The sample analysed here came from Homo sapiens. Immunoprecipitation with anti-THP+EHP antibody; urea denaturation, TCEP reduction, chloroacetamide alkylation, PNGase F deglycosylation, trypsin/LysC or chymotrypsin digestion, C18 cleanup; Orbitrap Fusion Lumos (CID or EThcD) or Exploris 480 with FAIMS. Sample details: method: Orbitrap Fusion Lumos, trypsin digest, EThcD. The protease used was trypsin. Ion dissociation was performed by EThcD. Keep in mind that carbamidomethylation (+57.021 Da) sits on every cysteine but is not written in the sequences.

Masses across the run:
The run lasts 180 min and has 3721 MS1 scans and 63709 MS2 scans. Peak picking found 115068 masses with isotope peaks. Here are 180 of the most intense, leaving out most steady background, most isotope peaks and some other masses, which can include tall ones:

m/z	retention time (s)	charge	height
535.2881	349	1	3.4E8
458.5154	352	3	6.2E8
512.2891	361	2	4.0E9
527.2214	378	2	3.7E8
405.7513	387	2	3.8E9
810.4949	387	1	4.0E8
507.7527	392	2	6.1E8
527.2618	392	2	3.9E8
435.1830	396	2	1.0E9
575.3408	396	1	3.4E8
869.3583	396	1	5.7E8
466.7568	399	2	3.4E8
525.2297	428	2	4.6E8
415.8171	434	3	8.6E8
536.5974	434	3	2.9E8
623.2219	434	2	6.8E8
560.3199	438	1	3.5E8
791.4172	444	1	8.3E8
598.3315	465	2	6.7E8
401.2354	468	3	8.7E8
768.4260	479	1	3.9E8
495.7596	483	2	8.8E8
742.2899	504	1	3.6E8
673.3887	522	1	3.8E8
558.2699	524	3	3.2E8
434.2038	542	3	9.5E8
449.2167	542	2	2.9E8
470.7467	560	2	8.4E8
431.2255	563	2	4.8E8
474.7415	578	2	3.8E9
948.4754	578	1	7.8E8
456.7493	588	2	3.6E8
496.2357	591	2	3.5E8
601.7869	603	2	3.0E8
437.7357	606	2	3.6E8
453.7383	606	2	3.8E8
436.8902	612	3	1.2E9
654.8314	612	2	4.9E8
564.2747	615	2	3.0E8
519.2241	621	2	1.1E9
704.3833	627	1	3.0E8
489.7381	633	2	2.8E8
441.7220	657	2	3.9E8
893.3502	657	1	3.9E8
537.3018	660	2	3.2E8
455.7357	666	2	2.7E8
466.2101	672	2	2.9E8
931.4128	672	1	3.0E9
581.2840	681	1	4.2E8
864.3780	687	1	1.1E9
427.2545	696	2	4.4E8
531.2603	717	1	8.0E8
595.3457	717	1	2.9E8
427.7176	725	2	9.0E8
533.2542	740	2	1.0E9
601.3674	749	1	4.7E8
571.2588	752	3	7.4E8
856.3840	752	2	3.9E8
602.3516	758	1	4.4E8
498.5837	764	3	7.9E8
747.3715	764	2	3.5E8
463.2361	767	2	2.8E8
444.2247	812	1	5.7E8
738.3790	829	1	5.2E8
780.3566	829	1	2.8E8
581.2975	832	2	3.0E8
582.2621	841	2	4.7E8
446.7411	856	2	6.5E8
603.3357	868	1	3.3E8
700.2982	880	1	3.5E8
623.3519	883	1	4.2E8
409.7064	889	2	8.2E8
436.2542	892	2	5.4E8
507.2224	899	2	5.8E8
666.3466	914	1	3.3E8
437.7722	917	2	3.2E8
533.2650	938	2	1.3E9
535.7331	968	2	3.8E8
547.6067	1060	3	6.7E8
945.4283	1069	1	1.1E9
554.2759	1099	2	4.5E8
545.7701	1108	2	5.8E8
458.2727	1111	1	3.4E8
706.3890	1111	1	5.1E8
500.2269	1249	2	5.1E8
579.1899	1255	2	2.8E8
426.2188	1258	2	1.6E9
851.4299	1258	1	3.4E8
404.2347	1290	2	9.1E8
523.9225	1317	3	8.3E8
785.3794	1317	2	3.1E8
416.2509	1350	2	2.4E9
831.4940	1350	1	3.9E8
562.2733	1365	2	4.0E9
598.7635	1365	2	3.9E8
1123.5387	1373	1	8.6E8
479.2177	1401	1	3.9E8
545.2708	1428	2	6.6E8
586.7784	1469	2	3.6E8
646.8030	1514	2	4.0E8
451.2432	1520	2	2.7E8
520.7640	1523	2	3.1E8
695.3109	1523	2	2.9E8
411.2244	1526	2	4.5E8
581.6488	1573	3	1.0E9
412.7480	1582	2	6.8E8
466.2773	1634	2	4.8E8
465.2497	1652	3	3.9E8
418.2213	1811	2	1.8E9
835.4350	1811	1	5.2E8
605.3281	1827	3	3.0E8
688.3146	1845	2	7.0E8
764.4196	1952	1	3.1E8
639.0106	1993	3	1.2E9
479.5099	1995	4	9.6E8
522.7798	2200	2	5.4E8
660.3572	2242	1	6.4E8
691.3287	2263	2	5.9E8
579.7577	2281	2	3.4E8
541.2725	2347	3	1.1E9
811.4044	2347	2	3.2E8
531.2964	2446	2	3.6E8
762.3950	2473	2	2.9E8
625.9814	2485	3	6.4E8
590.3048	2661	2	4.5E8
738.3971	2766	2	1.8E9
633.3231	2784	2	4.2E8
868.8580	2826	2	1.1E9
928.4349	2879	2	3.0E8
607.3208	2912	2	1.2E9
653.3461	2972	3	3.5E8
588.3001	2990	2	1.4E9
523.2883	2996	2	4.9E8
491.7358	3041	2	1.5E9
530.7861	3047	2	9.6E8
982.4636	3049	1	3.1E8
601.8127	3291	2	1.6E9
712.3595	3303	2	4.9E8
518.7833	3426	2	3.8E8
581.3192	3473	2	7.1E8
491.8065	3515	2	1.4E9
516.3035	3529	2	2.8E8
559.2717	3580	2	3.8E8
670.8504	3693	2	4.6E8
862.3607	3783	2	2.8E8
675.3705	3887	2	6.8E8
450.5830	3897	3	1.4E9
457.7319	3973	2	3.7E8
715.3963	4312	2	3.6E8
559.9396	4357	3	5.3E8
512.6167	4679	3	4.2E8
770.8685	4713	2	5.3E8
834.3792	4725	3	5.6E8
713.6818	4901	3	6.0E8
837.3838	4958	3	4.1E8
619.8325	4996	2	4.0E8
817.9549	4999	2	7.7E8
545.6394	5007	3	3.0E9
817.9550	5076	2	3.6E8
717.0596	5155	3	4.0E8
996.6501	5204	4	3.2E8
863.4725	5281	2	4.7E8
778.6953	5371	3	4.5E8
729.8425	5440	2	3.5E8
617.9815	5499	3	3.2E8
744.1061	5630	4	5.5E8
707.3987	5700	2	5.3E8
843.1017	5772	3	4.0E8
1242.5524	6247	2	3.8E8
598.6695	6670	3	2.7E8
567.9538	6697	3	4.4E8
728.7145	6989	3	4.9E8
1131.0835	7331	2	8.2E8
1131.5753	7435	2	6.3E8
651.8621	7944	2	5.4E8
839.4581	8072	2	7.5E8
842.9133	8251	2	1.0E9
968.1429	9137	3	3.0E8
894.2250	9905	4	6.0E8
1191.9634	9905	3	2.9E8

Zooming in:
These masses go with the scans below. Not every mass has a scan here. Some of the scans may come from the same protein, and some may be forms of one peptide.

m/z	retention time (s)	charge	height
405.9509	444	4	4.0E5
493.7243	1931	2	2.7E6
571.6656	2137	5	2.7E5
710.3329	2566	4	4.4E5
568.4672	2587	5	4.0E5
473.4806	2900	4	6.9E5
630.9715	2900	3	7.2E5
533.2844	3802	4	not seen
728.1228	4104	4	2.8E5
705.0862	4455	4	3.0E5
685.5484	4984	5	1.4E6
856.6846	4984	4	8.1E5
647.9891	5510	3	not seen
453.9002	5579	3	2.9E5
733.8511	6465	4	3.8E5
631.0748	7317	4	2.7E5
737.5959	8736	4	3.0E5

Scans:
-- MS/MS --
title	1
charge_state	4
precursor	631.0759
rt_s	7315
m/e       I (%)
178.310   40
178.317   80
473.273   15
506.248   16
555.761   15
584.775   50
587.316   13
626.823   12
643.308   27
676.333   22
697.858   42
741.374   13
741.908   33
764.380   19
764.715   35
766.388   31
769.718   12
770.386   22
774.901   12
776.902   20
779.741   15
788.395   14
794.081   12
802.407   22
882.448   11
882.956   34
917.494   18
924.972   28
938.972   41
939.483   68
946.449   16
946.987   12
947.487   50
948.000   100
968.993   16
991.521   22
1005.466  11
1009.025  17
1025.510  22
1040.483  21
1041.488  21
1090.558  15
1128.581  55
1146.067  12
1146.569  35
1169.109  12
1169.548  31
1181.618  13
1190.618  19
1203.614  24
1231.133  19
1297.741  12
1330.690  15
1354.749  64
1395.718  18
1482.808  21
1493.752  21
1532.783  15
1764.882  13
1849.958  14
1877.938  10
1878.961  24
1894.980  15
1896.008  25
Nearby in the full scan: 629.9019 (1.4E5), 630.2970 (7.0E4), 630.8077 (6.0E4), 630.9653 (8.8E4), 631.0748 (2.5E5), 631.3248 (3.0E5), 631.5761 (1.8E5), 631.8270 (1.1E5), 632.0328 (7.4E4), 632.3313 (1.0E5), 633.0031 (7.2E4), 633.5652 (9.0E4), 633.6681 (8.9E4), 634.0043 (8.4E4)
Matches:
1. TLSPGNQLYHLIQNWPHYRSP 0.99
Fragment matches: 473.273 (c5), 506.248 (z4), 584.775 (z9++), 587.316 (c6), 626.823 (precursor-NH3++++), 643.308 (z5), 697.858 (z11++), 741.908 (c13++), 764.380 (z19+++), 764.715 (z19+++ iso1), 766.388 (z12++), 769.718 (y19+++), 991.521 (c9), 1009.025 (c17++), 1025.510 (z16++), 1040.483 (z8), 1041.488 (z8+H), 1090.558 (c18++), 1128.581 (c10), 1146.067 (z19++), 1169.548 (z9+H), 1203.614 (b20++), 1354.749 (c12), 1395.718 (z11+H), 1482.808 (c13), 1532.783 (z12+H)

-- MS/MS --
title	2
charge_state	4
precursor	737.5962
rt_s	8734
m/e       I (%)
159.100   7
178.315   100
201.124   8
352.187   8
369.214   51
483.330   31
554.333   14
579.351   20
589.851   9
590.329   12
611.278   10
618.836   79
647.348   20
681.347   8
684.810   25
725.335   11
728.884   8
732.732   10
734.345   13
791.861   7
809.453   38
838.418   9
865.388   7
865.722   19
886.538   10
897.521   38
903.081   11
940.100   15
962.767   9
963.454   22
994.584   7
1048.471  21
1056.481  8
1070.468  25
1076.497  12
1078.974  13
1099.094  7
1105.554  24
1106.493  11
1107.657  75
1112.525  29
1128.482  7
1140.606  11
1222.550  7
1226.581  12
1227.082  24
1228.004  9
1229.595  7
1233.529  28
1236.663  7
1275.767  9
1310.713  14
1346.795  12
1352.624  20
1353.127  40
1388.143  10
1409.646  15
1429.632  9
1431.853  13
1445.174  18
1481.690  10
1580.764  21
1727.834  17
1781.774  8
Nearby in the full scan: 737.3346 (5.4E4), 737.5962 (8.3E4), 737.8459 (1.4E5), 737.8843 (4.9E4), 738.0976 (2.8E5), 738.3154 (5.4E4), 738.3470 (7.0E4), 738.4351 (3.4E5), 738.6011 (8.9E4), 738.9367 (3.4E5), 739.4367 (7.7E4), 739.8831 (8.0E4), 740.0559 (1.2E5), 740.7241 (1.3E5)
Matches:
1. [Gln->pyro-Glu]-QILKNPDDPDMVDVFMDHLDIDHNK 0.99
Fragment matches: 483.330 (c4), 611.278 (z10++), 684.810 (z11++), 725.335 (z6), 734.345 (z12++), 791.861 (z13++), 809.453 (c7), 838.418 (z7), 865.388 (z22+++), 865.722 (z22+++ iso1), 903.081 (z23+++), 940.100 (c24+++), 1070.468 (z18++), 1112.525 (c19++), 1222.550 (z10+H), 1226.581 (c21++), 1227.082 (c21++ iso1), 1233.529 (z21++), 1352.624 (c23++), 1353.127 (y23-H2O++), 1409.646 (c24++), 1481.690 (c13), 1580.764 (c14), 1727.834 (c15)

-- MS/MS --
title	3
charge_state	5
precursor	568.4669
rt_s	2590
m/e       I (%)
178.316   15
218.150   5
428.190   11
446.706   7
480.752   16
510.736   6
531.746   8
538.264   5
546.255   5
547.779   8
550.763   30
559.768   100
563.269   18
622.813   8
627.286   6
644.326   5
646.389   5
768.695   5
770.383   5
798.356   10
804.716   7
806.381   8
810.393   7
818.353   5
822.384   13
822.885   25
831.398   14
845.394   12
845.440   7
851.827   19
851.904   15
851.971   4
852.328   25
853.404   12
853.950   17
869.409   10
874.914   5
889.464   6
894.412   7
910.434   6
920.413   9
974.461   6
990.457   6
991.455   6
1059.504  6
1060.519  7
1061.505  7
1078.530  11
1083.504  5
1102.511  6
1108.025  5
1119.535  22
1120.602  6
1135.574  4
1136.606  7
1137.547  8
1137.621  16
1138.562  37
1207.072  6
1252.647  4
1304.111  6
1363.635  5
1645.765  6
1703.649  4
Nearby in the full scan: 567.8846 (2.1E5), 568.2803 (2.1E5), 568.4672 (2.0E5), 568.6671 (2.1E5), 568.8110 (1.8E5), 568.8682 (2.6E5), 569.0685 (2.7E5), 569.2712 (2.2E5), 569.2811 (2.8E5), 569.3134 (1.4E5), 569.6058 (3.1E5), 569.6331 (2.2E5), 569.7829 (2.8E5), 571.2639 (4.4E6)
Matches:
1. SEHGAQQHQAEFPMSPVTSVHGGTYR 0.99
Fragment matches: 428.190 (c4), 446.706 (c8++), 510.736 (c9++), 538.264 (z5+H), 546.255 (c10++), 622.813 (z12++), 627.286 (c6), 798.356 (c14++), 804.716 (z22+++), 806.381 (c23+++), 810.393 (z15++), 869.409 (z24+++), 874.914 (z16++), 894.412 (c25+++), 910.434 (z17++), 974.461 (z18++), 990.457 (c18++), 1083.504 (c20++)

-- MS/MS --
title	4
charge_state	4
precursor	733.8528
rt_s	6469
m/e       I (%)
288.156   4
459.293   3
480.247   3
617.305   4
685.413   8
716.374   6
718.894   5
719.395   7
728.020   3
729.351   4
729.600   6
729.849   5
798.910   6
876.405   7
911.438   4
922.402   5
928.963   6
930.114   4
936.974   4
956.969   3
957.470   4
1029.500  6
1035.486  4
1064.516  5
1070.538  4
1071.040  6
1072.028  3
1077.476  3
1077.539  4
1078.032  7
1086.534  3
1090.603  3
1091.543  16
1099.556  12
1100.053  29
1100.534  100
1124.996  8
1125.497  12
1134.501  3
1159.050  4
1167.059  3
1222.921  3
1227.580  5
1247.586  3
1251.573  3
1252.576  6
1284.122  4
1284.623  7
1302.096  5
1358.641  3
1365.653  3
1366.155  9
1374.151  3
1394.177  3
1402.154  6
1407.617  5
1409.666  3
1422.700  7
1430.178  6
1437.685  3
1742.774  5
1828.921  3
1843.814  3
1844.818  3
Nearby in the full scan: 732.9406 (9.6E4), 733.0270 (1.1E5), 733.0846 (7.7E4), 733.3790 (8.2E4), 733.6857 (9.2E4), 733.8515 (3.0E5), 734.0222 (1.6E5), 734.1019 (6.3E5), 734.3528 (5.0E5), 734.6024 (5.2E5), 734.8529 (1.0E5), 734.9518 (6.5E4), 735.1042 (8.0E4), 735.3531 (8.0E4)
Matches:
1. EGYLHVCSNGLCCYLLYERPTLSK 0.99
Fragment matches: 480.247 (c4), 617.305 (c5), 685.413 (z6), 716.374 (c6), 729.351 (precursor-H2O++++), 729.600 (precursor-NH3++++), 729.849 (precursor-NH3++++ iso1), 876.405 (c7), 922.402 (c15++), 928.963 (z15++), 936.974 (y15++), 1029.500 (z17++), 1077.476 (c9), 1090.603 (z9), 1124.996 (c18++), 1125.497 (c18++ iso1), 1134.501 (c10), 1159.050 (z19++), 1167.059 (y19++), 1227.580 (z20++), 1247.586 (c11), 1251.573 (c20++), 1284.122 (z21++), 1284.623 (z21++ iso1), 1302.096 (c21++), 1358.641 (c22++), 1365.653 (z22++), 1366.155 (z22++ iso1), 1394.177 (z23++), 1407.617 (c12)

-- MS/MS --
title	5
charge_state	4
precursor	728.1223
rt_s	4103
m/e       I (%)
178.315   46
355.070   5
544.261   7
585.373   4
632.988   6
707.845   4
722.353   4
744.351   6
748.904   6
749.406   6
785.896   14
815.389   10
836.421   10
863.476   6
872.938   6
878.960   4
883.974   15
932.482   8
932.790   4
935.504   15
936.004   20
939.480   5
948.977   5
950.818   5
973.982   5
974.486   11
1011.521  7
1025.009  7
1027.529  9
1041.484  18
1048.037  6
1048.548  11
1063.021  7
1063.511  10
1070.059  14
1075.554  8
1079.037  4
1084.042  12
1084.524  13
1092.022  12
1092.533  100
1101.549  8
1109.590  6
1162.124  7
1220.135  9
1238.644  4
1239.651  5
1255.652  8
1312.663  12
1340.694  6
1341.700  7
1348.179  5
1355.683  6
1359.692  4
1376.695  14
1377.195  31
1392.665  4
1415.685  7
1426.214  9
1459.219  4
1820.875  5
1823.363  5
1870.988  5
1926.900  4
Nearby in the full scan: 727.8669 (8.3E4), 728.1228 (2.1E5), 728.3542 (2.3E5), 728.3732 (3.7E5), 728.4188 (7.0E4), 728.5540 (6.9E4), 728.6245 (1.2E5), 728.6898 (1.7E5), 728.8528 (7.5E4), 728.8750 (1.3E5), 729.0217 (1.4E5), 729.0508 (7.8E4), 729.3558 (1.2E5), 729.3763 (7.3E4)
Matches:
1. AALQVPEHTAFGTRYPLEPARDADAGR 0.99
Fragment matches: 707.845 (z13++), 744.351 (z7), 748.904 (c14++), 749.406 (c14++ iso1), 785.896 (z14++), 815.389 (z8), 836.421 (z15++), 863.476 (c8), 872.938 (y16++), 878.960 (c16++), 935.504 (c17++), 936.004 (c17++ iso1), 973.982 (z18++), 1041.484 (z10), 1048.548 (c19++), 1075.554 (b20++), 1092.533 (y20-NH3++), 1162.124 (c21++), 1238.644 (c12-H), 1239.651 (c12), 1312.663 (c24++), 1340.694 (c13), 1341.700 (c13 iso1), 1348.179 (c25++), 1376.695 (c26++), 1377.195 (c26++ iso1), 1415.685 (z13+H)

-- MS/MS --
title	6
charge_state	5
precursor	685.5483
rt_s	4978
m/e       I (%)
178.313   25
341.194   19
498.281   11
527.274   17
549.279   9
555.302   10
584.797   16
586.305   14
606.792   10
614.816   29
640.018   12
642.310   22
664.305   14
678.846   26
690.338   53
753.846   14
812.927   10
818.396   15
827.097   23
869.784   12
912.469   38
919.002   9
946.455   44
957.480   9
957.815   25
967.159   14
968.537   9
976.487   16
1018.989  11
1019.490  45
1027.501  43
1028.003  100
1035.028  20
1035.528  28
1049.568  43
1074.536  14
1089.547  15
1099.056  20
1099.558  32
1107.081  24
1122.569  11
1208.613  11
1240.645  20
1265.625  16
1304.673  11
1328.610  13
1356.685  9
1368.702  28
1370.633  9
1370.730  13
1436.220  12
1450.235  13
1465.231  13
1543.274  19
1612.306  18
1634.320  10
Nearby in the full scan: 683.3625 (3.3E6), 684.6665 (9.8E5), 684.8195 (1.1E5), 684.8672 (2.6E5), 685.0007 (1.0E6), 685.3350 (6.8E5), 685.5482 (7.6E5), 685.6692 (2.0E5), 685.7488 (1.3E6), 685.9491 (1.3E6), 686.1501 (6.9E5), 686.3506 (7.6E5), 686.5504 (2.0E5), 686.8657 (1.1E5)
Matches:
1. SVHWYQQKPGQAPVLVVYDDSDRPSGIPER 0.99
Fragment matches: 341.194 (c3), 498.281 (z4), 527.274 (c4), 549.279 (z10++), 555.302 (z5), 586.305 (c9++), 606.792 (z11++), 614.816 (c10++), 640.018 (b17+++), 664.305 (z12++), 678.846 (c11++), 690.338 (c5), 753.846 (y13++), 818.396 (c6), 827.097 (z23+++), 869.784 (z24+++), 912.469 (z25+++), 946.455 (c7), 957.480 (c25+++), 957.815 (c25+++ iso1), 976.487 (c26+++), 1035.028 (z19++), 1035.528 (z19++ iso1), 1049.568 (c18++), 1089.547 (c29+++), 1099.056 (z20++), 1099.558 (z20++ iso1), 1265.625 (c22++), 1328.610 (z12+H), 1356.685 (c11)

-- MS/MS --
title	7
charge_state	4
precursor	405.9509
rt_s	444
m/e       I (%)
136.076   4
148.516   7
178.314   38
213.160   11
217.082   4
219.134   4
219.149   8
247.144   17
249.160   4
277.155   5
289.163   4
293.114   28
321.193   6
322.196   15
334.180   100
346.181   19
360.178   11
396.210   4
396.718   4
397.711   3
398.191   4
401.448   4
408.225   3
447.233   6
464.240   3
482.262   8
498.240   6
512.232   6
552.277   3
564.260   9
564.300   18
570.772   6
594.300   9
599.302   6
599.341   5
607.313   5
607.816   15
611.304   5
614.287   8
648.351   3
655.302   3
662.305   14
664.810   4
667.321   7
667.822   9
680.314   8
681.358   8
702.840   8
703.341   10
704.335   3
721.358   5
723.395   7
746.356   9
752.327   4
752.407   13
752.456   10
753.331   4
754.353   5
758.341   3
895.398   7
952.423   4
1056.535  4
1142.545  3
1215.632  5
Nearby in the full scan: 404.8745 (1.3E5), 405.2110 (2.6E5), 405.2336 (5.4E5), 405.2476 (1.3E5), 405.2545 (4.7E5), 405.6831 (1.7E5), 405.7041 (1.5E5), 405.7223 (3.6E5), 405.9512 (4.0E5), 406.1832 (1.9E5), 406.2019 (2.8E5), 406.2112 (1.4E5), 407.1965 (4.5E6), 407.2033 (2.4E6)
Matches:
1. YLTSEM[Oxidation]HGARPGASK 0.99
Fragment matches: 136.076 (Y immonium), 219.134 (z2+H), 249.160 (a2), 277.155 (b2), 289.163 (z3), 401.448 (precursor-H2O++++), 482.262 (c4), 512.232 (c9++), 570.772 (z11++), 599.341 (z6), 611.304 (c5), 614.287 (z12++), 664.810 (z13++), 667.321 (c12++), 667.822 (c12++ iso1), 702.840 (c13++), 703.341 (c13++ iso1), 721.358 (z14++), 746.356 (c14++), 758.341 (c6), 895.398 (c7), 952.423 (c8)

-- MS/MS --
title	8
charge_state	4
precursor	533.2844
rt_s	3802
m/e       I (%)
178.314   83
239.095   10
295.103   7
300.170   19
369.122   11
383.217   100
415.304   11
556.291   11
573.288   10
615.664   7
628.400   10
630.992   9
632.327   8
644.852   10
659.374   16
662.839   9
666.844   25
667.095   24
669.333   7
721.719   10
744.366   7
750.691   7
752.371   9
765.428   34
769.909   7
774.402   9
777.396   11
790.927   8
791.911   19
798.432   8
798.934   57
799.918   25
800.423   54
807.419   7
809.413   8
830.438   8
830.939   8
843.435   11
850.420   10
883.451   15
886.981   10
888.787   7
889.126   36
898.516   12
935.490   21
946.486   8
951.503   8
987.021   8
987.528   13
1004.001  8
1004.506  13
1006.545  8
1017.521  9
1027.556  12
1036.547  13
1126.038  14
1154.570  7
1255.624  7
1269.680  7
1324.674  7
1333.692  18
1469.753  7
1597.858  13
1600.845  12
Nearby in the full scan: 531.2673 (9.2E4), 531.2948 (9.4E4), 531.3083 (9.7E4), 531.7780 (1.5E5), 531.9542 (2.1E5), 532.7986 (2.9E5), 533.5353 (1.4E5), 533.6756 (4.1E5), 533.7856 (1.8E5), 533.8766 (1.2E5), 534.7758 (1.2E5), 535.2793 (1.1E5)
Matches:
1. LMRPLGPSGGPAHELELEAR 0.90
Fragment matches: 628.400 (c5), 644.852 (c13++), 752.371 (z15++), 830.438 (c16++), 830.939 (c16++ iso1), 843.435 (z7), 886.981 (c17++), 935.490 (z18++), 951.503 (c18++), 987.021 (c19++), 987.528 (c19++ iso1)

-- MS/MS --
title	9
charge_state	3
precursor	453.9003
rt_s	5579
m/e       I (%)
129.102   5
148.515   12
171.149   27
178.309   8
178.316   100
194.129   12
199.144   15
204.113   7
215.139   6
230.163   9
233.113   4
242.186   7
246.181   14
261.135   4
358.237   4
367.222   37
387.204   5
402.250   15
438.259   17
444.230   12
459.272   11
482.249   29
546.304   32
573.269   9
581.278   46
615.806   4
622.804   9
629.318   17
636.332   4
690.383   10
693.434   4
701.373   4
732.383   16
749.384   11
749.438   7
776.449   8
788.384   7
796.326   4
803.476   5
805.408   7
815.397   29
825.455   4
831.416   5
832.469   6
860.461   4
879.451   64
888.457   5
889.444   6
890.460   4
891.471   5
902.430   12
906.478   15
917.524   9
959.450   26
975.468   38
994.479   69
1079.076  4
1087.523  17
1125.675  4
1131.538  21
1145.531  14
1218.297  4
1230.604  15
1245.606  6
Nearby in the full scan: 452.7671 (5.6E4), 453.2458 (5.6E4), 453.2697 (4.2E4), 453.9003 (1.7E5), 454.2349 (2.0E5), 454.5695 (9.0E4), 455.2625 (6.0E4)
Matches:
1. VVWGSWFDHVK 0.99
Fragment matches: 129.102 (y1-H2O), 171.149 (a2), 199.144 (b2), 230.163 (z2), 246.181 (y2), 367.222 (z3), 402.250 (c3), 459.272 (c4), 482.249 (z4), 546.304 (c5), 573.269 (z9++), 581.278 (y9++), 615.806 (c10++), 622.804 (z10++), 629.318 (z5), 732.383 (c6), 815.397 (z6), 831.416 (y6), 879.451 (c7), 902.430 (z7), 959.450 (z8), 975.468 (y8), 994.479 (c8), 1131.538 (c9), 1145.531 (z9), 1230.604 (c10), 1245.606 (z10+H)

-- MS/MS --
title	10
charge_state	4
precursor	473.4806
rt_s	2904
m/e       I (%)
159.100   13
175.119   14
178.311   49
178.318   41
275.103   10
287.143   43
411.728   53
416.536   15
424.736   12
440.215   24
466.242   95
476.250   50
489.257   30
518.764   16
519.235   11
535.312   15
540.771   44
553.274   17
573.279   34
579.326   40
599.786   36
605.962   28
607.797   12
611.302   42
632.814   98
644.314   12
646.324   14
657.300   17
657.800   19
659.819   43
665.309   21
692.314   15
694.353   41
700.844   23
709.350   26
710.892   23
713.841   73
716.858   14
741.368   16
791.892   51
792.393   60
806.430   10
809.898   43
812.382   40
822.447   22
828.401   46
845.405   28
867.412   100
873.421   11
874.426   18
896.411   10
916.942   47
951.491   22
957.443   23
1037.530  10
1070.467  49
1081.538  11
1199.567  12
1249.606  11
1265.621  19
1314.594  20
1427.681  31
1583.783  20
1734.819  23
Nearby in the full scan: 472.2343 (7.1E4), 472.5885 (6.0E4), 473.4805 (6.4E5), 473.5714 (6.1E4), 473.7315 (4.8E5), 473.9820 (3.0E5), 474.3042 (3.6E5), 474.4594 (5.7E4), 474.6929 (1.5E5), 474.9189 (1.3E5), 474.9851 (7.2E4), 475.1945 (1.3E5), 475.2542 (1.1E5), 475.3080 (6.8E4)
Matches:
1. EYRLDKEESPAPWDR 0.99
Fragment matches: 159.100 (z1), 175.119 (y1), 275.103 (b2-H2O), 287.143 (y4++), 411.728 (c6++), 416.536 (b10+++), 440.215 (b11+++), 466.242 (c3), 476.250 (c7++), 540.771 (c8++), 573.279 (y4), 579.326 (c4), 599.786 (z10++), 607.797 (y10++), 632.814 (c10++), 644.314 (y5), 657.300 (z11++), 657.800 (z11++ iso1), 659.819 (b11++), 665.309 (y11++), 694.353 (c5), 713.841 (z12++), 716.858 (c12++), 741.368 (y6), 791.892 (z13++), 792.393 (z13++ iso1), 809.898 (c13++), 812.382 (z7), 822.447 (c6), 828.401 (y7), 867.412 (c14++), 873.421 (z14++), 951.491 (c7), 957.443 (y8), 1070.467 (z9), 1199.567 (z10+H), 1314.594 (z11+H), 1427.681 (z12+H), 1583.783 (z13+H)

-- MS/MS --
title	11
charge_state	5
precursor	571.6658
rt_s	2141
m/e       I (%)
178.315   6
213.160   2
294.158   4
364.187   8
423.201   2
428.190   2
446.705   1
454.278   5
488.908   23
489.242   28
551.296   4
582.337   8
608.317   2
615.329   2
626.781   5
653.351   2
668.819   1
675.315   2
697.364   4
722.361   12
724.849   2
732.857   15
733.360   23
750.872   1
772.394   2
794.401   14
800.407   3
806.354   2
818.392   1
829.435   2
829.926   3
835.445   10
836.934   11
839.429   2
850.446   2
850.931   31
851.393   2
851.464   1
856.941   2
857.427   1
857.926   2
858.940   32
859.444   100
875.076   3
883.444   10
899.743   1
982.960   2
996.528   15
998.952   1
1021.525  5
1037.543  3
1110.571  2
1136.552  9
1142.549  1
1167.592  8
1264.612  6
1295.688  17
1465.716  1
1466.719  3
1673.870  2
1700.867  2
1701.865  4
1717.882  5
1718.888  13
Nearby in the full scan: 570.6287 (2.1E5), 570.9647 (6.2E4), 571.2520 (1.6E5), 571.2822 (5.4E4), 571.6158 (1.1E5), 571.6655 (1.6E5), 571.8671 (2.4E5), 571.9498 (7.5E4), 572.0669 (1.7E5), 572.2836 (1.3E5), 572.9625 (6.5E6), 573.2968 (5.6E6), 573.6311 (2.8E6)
Compared with scan 3, the neutral mass is about 15.99 Da heavier. The peaks in common include that scan's c4 and c8++. Shifted by that mass, divided by the ion's charge: that scan's c14++ to 806.354, c25+++ to 899.743, z15++ to 818.392.
Matches:
1. SEHGAQQHQAEFPM[Oxidation]SPVTSVHGGTYR 0.60
2. anything else 0.40
Fragment matches: 428.190 (c4), 446.705 (c8++), 489.242 (y9++), 806.354 (c14++), 818.392 (z15++), 899.743 (c25+++)

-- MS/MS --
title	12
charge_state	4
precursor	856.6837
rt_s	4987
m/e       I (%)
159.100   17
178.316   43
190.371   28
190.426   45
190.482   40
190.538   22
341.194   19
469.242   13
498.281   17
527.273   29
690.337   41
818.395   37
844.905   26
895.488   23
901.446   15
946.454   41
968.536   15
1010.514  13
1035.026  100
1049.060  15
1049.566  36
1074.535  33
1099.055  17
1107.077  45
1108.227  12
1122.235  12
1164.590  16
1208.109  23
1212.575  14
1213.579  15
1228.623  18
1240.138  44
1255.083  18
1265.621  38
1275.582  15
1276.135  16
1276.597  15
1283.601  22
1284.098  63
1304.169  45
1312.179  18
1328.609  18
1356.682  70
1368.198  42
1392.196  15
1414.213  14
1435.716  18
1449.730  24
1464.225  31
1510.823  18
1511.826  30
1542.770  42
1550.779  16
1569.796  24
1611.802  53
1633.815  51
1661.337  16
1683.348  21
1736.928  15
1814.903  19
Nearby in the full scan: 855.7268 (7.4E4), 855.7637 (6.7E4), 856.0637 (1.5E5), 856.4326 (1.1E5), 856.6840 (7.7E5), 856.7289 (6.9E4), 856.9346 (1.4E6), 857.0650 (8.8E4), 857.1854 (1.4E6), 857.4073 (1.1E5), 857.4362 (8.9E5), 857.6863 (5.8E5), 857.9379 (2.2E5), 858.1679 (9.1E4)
Same neutral mass as scan 6, in a different charge state and at about the same time. Recurring here: scan 6's c6, c7, c11, c18++, c22++, z4, z19++ and z20++.
Matches:
1. SVHWYQQKPGQAPVLVVYDDSDRPSGIPER 0.99
Fragment matches: 159.100 (z1), 341.194 (c3), 498.281 (z4), 527.273 (c4), 690.337 (c5), 818.395 (c6), 844.905 (z15++), 895.488 (z8), 901.446 (z16++), 946.454 (c7), 1010.514 (z9), 1035.026 (z19++), 1049.566 (c18++), 1099.055 (z20++), 1164.590 (c20++), 1208.109 (c21++), 1212.575 (z11), 1213.579 (z11+H), 1228.623 (c10), 1240.138 (z23++), 1265.621 (c22++), 1304.169 (z24++), 1312.179 (y24++), 1328.609 (z12+H), 1356.682 (c11), 1368.198 (z25++), 1392.196 (c24++), 1435.716 (c25++), 1449.730 (z26++), 1464.225 (c26++), 1542.770 (z27++), 1550.779 (y27++), 1633.815 (c29++), 1736.928 (c15)

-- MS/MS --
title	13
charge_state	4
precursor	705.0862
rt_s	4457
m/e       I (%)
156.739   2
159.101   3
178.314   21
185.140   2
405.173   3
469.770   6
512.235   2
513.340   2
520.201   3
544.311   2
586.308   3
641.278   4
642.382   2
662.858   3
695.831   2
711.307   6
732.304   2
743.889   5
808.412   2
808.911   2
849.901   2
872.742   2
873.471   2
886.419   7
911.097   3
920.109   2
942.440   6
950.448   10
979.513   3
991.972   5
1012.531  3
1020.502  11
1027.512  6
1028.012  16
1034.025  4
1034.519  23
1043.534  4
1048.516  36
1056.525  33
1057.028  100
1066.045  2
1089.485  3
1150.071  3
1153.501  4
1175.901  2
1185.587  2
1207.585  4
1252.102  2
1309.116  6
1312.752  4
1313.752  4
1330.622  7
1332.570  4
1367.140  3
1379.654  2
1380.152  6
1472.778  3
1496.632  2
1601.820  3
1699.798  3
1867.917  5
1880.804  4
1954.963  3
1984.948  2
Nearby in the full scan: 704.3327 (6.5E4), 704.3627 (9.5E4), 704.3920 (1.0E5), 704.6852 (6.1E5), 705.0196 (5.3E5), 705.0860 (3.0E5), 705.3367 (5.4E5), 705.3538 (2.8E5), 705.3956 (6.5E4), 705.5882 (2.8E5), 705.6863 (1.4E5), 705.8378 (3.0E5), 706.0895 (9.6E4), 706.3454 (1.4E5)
Matches:
1. ANDSDQGANAEIEYTFHQAPEVVRR 0.90
Fragment matches: 159.101 (z1), 405.173 (c4), 469.770 (z8++), 513.340 (z4), 520.201 (c5), 642.382 (z5), 743.889 (z12++), 808.412 (z13++), 808.911 (z13++ iso1), 872.742 (z23+++), 1057.028 (y18-NH3++), 1150.071 (z20++), 1153.501 (c21++), 1207.585 (z21++), 1330.622 (c24++), 1332.570 (c13), 1880.804 (c17)

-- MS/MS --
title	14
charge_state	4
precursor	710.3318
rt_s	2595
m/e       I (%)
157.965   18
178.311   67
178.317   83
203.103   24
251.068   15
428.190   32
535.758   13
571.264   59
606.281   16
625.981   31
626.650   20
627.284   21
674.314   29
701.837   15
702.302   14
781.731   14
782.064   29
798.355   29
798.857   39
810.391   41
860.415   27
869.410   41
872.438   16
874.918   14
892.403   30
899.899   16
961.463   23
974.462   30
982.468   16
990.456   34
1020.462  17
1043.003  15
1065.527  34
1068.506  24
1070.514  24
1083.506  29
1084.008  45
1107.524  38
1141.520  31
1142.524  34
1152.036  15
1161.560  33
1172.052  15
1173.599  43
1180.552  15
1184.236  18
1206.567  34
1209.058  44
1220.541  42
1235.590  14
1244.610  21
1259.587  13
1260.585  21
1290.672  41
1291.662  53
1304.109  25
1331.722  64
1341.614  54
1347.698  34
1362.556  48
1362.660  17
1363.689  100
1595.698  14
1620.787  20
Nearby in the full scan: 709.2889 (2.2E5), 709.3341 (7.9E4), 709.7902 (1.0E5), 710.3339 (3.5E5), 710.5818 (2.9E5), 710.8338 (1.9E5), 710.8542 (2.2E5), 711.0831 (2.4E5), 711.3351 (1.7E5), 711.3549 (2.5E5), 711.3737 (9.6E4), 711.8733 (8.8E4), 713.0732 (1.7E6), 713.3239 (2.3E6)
The same neutral mass as scan 3, at another charge and at about the same time. Shared peaks include scan 3's c6, c14++, c18++, c20++, z15++, z16++, z18++ and z24+++.
Matches:
1. SEHGAQQHQAEFPMSPVTSVHGGTYR 0.99
Fragment matches: 428.190 (c4), 627.284 (c6), 674.314 (z6), 798.355 (c14++), 798.857 (c14++ iso1), 810.391 (z15++), 860.415 (z8), 869.410 (z24+++), 874.918 (z16++), 892.403 (c8), 961.463 (z9), 974.462 (z18++), 982.468 (y18++), 990.456 (c18++), 1020.462 (c9), 1083.506 (c20++), 1084.008 (c20++ iso1), 1152.036 (c21++), 1173.599 (y11), 1180.552 (c22++), 1206.567 (z22++), 1209.058 (c23++), 1220.541 (c11), 1244.610 (z12), 1259.587 (c24++), 1595.698 (c14), 1620.787 (z15+H)

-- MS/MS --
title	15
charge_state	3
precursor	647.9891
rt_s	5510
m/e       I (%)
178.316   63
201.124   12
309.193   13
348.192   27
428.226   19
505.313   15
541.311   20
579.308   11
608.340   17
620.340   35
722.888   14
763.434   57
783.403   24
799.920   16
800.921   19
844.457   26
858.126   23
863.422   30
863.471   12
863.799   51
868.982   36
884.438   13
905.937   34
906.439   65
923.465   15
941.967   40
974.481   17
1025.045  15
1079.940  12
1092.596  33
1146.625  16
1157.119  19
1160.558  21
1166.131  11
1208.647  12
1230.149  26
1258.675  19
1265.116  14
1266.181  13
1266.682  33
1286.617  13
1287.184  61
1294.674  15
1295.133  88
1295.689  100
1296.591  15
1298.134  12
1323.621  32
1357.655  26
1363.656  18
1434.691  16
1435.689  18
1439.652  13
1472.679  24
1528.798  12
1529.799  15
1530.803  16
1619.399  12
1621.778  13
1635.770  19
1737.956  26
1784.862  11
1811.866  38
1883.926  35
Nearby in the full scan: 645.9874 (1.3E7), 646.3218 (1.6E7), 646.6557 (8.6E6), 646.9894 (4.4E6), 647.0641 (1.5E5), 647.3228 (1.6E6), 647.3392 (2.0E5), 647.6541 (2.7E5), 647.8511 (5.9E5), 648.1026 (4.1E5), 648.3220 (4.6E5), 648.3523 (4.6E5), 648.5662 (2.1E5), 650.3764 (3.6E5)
Matches:
1. YKVPDYWYPQDLQAR 0.90
Fragment matches: 309.193 (c2), 505.313 (c4), 620.340 (c5), 783.403 (c6), 974.481 (z8), 1160.558 (z9), 1323.621 (z10), 1357.655 (c10), 1439.652 (z11+H), 1472.679 (c11), 1635.770 (z13+H), 1784.862 (c14)

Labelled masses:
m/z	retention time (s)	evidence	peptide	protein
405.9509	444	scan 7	YLTSEM[Oxidation]HGARPGASK	VWF
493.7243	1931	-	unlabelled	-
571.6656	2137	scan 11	SEHGAQQHQAEFPM[Oxidation]SPVTSVHGGTYR (uncertain)	LILRB4, if the peptide is right
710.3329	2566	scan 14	SEHGAQQHQAEFPMSPVTSVHGGTYR	LILRB4
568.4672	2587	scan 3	SEHGAQQHQAEFPMSPVTSVHGGTYR	LILRB4
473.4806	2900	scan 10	EYRLDKEESPAPWDR	LILRB4
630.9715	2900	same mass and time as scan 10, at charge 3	EYRLDKEESPAPWDR	LILRB4
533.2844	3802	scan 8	LMRPLGPSGGPAHELELEAR	DCHS1
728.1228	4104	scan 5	AALQVPEHTAFGTRYPLEPARDADAGR	DCHS1
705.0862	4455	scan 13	ANDSDQGANAEIEYTFHQAPEVVRR	PCDH1
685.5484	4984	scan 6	SVHWYQQKPGQAPVLVVYDDSDRPSGIPER	IGLV3-21
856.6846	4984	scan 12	SVHWYQQKPGQAPVLVVYDDSDRPSGIPER	IGLV3-21
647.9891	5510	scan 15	YKVPDYWYPQDLQAR	GSTT1
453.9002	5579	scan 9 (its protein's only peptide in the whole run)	VVWGSWFDHVK	SULT1C2 (rests on one peptide)
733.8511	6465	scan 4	EGYLHVCSNGLCCYLLYERPTLSK	BTD
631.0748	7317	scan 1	TLSPGNQLYHLIQNWPHYRSP	PGLYRP1
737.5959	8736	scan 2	[Gln->pyro-Glu]-QILKNPDDPDMVDVFMDHLDIDHNK	FLG, a contaminant

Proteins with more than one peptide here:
- Scans 3, 10 and 14: 2 peptides of Leukocyte immunoglobulin-like receptor subfamily B member 4 (LILRB4, Q8NHJ6). These scans cover residues 57-71 and 169-194 of its 448 residues. Scan 11 may belong here too.
- Scans 5 and 8: 2 peptides of Protocadherin-16 (DCHS1, Q96JQ0). These scans cover residues 148-174 and 952-971 of its 3298 residues.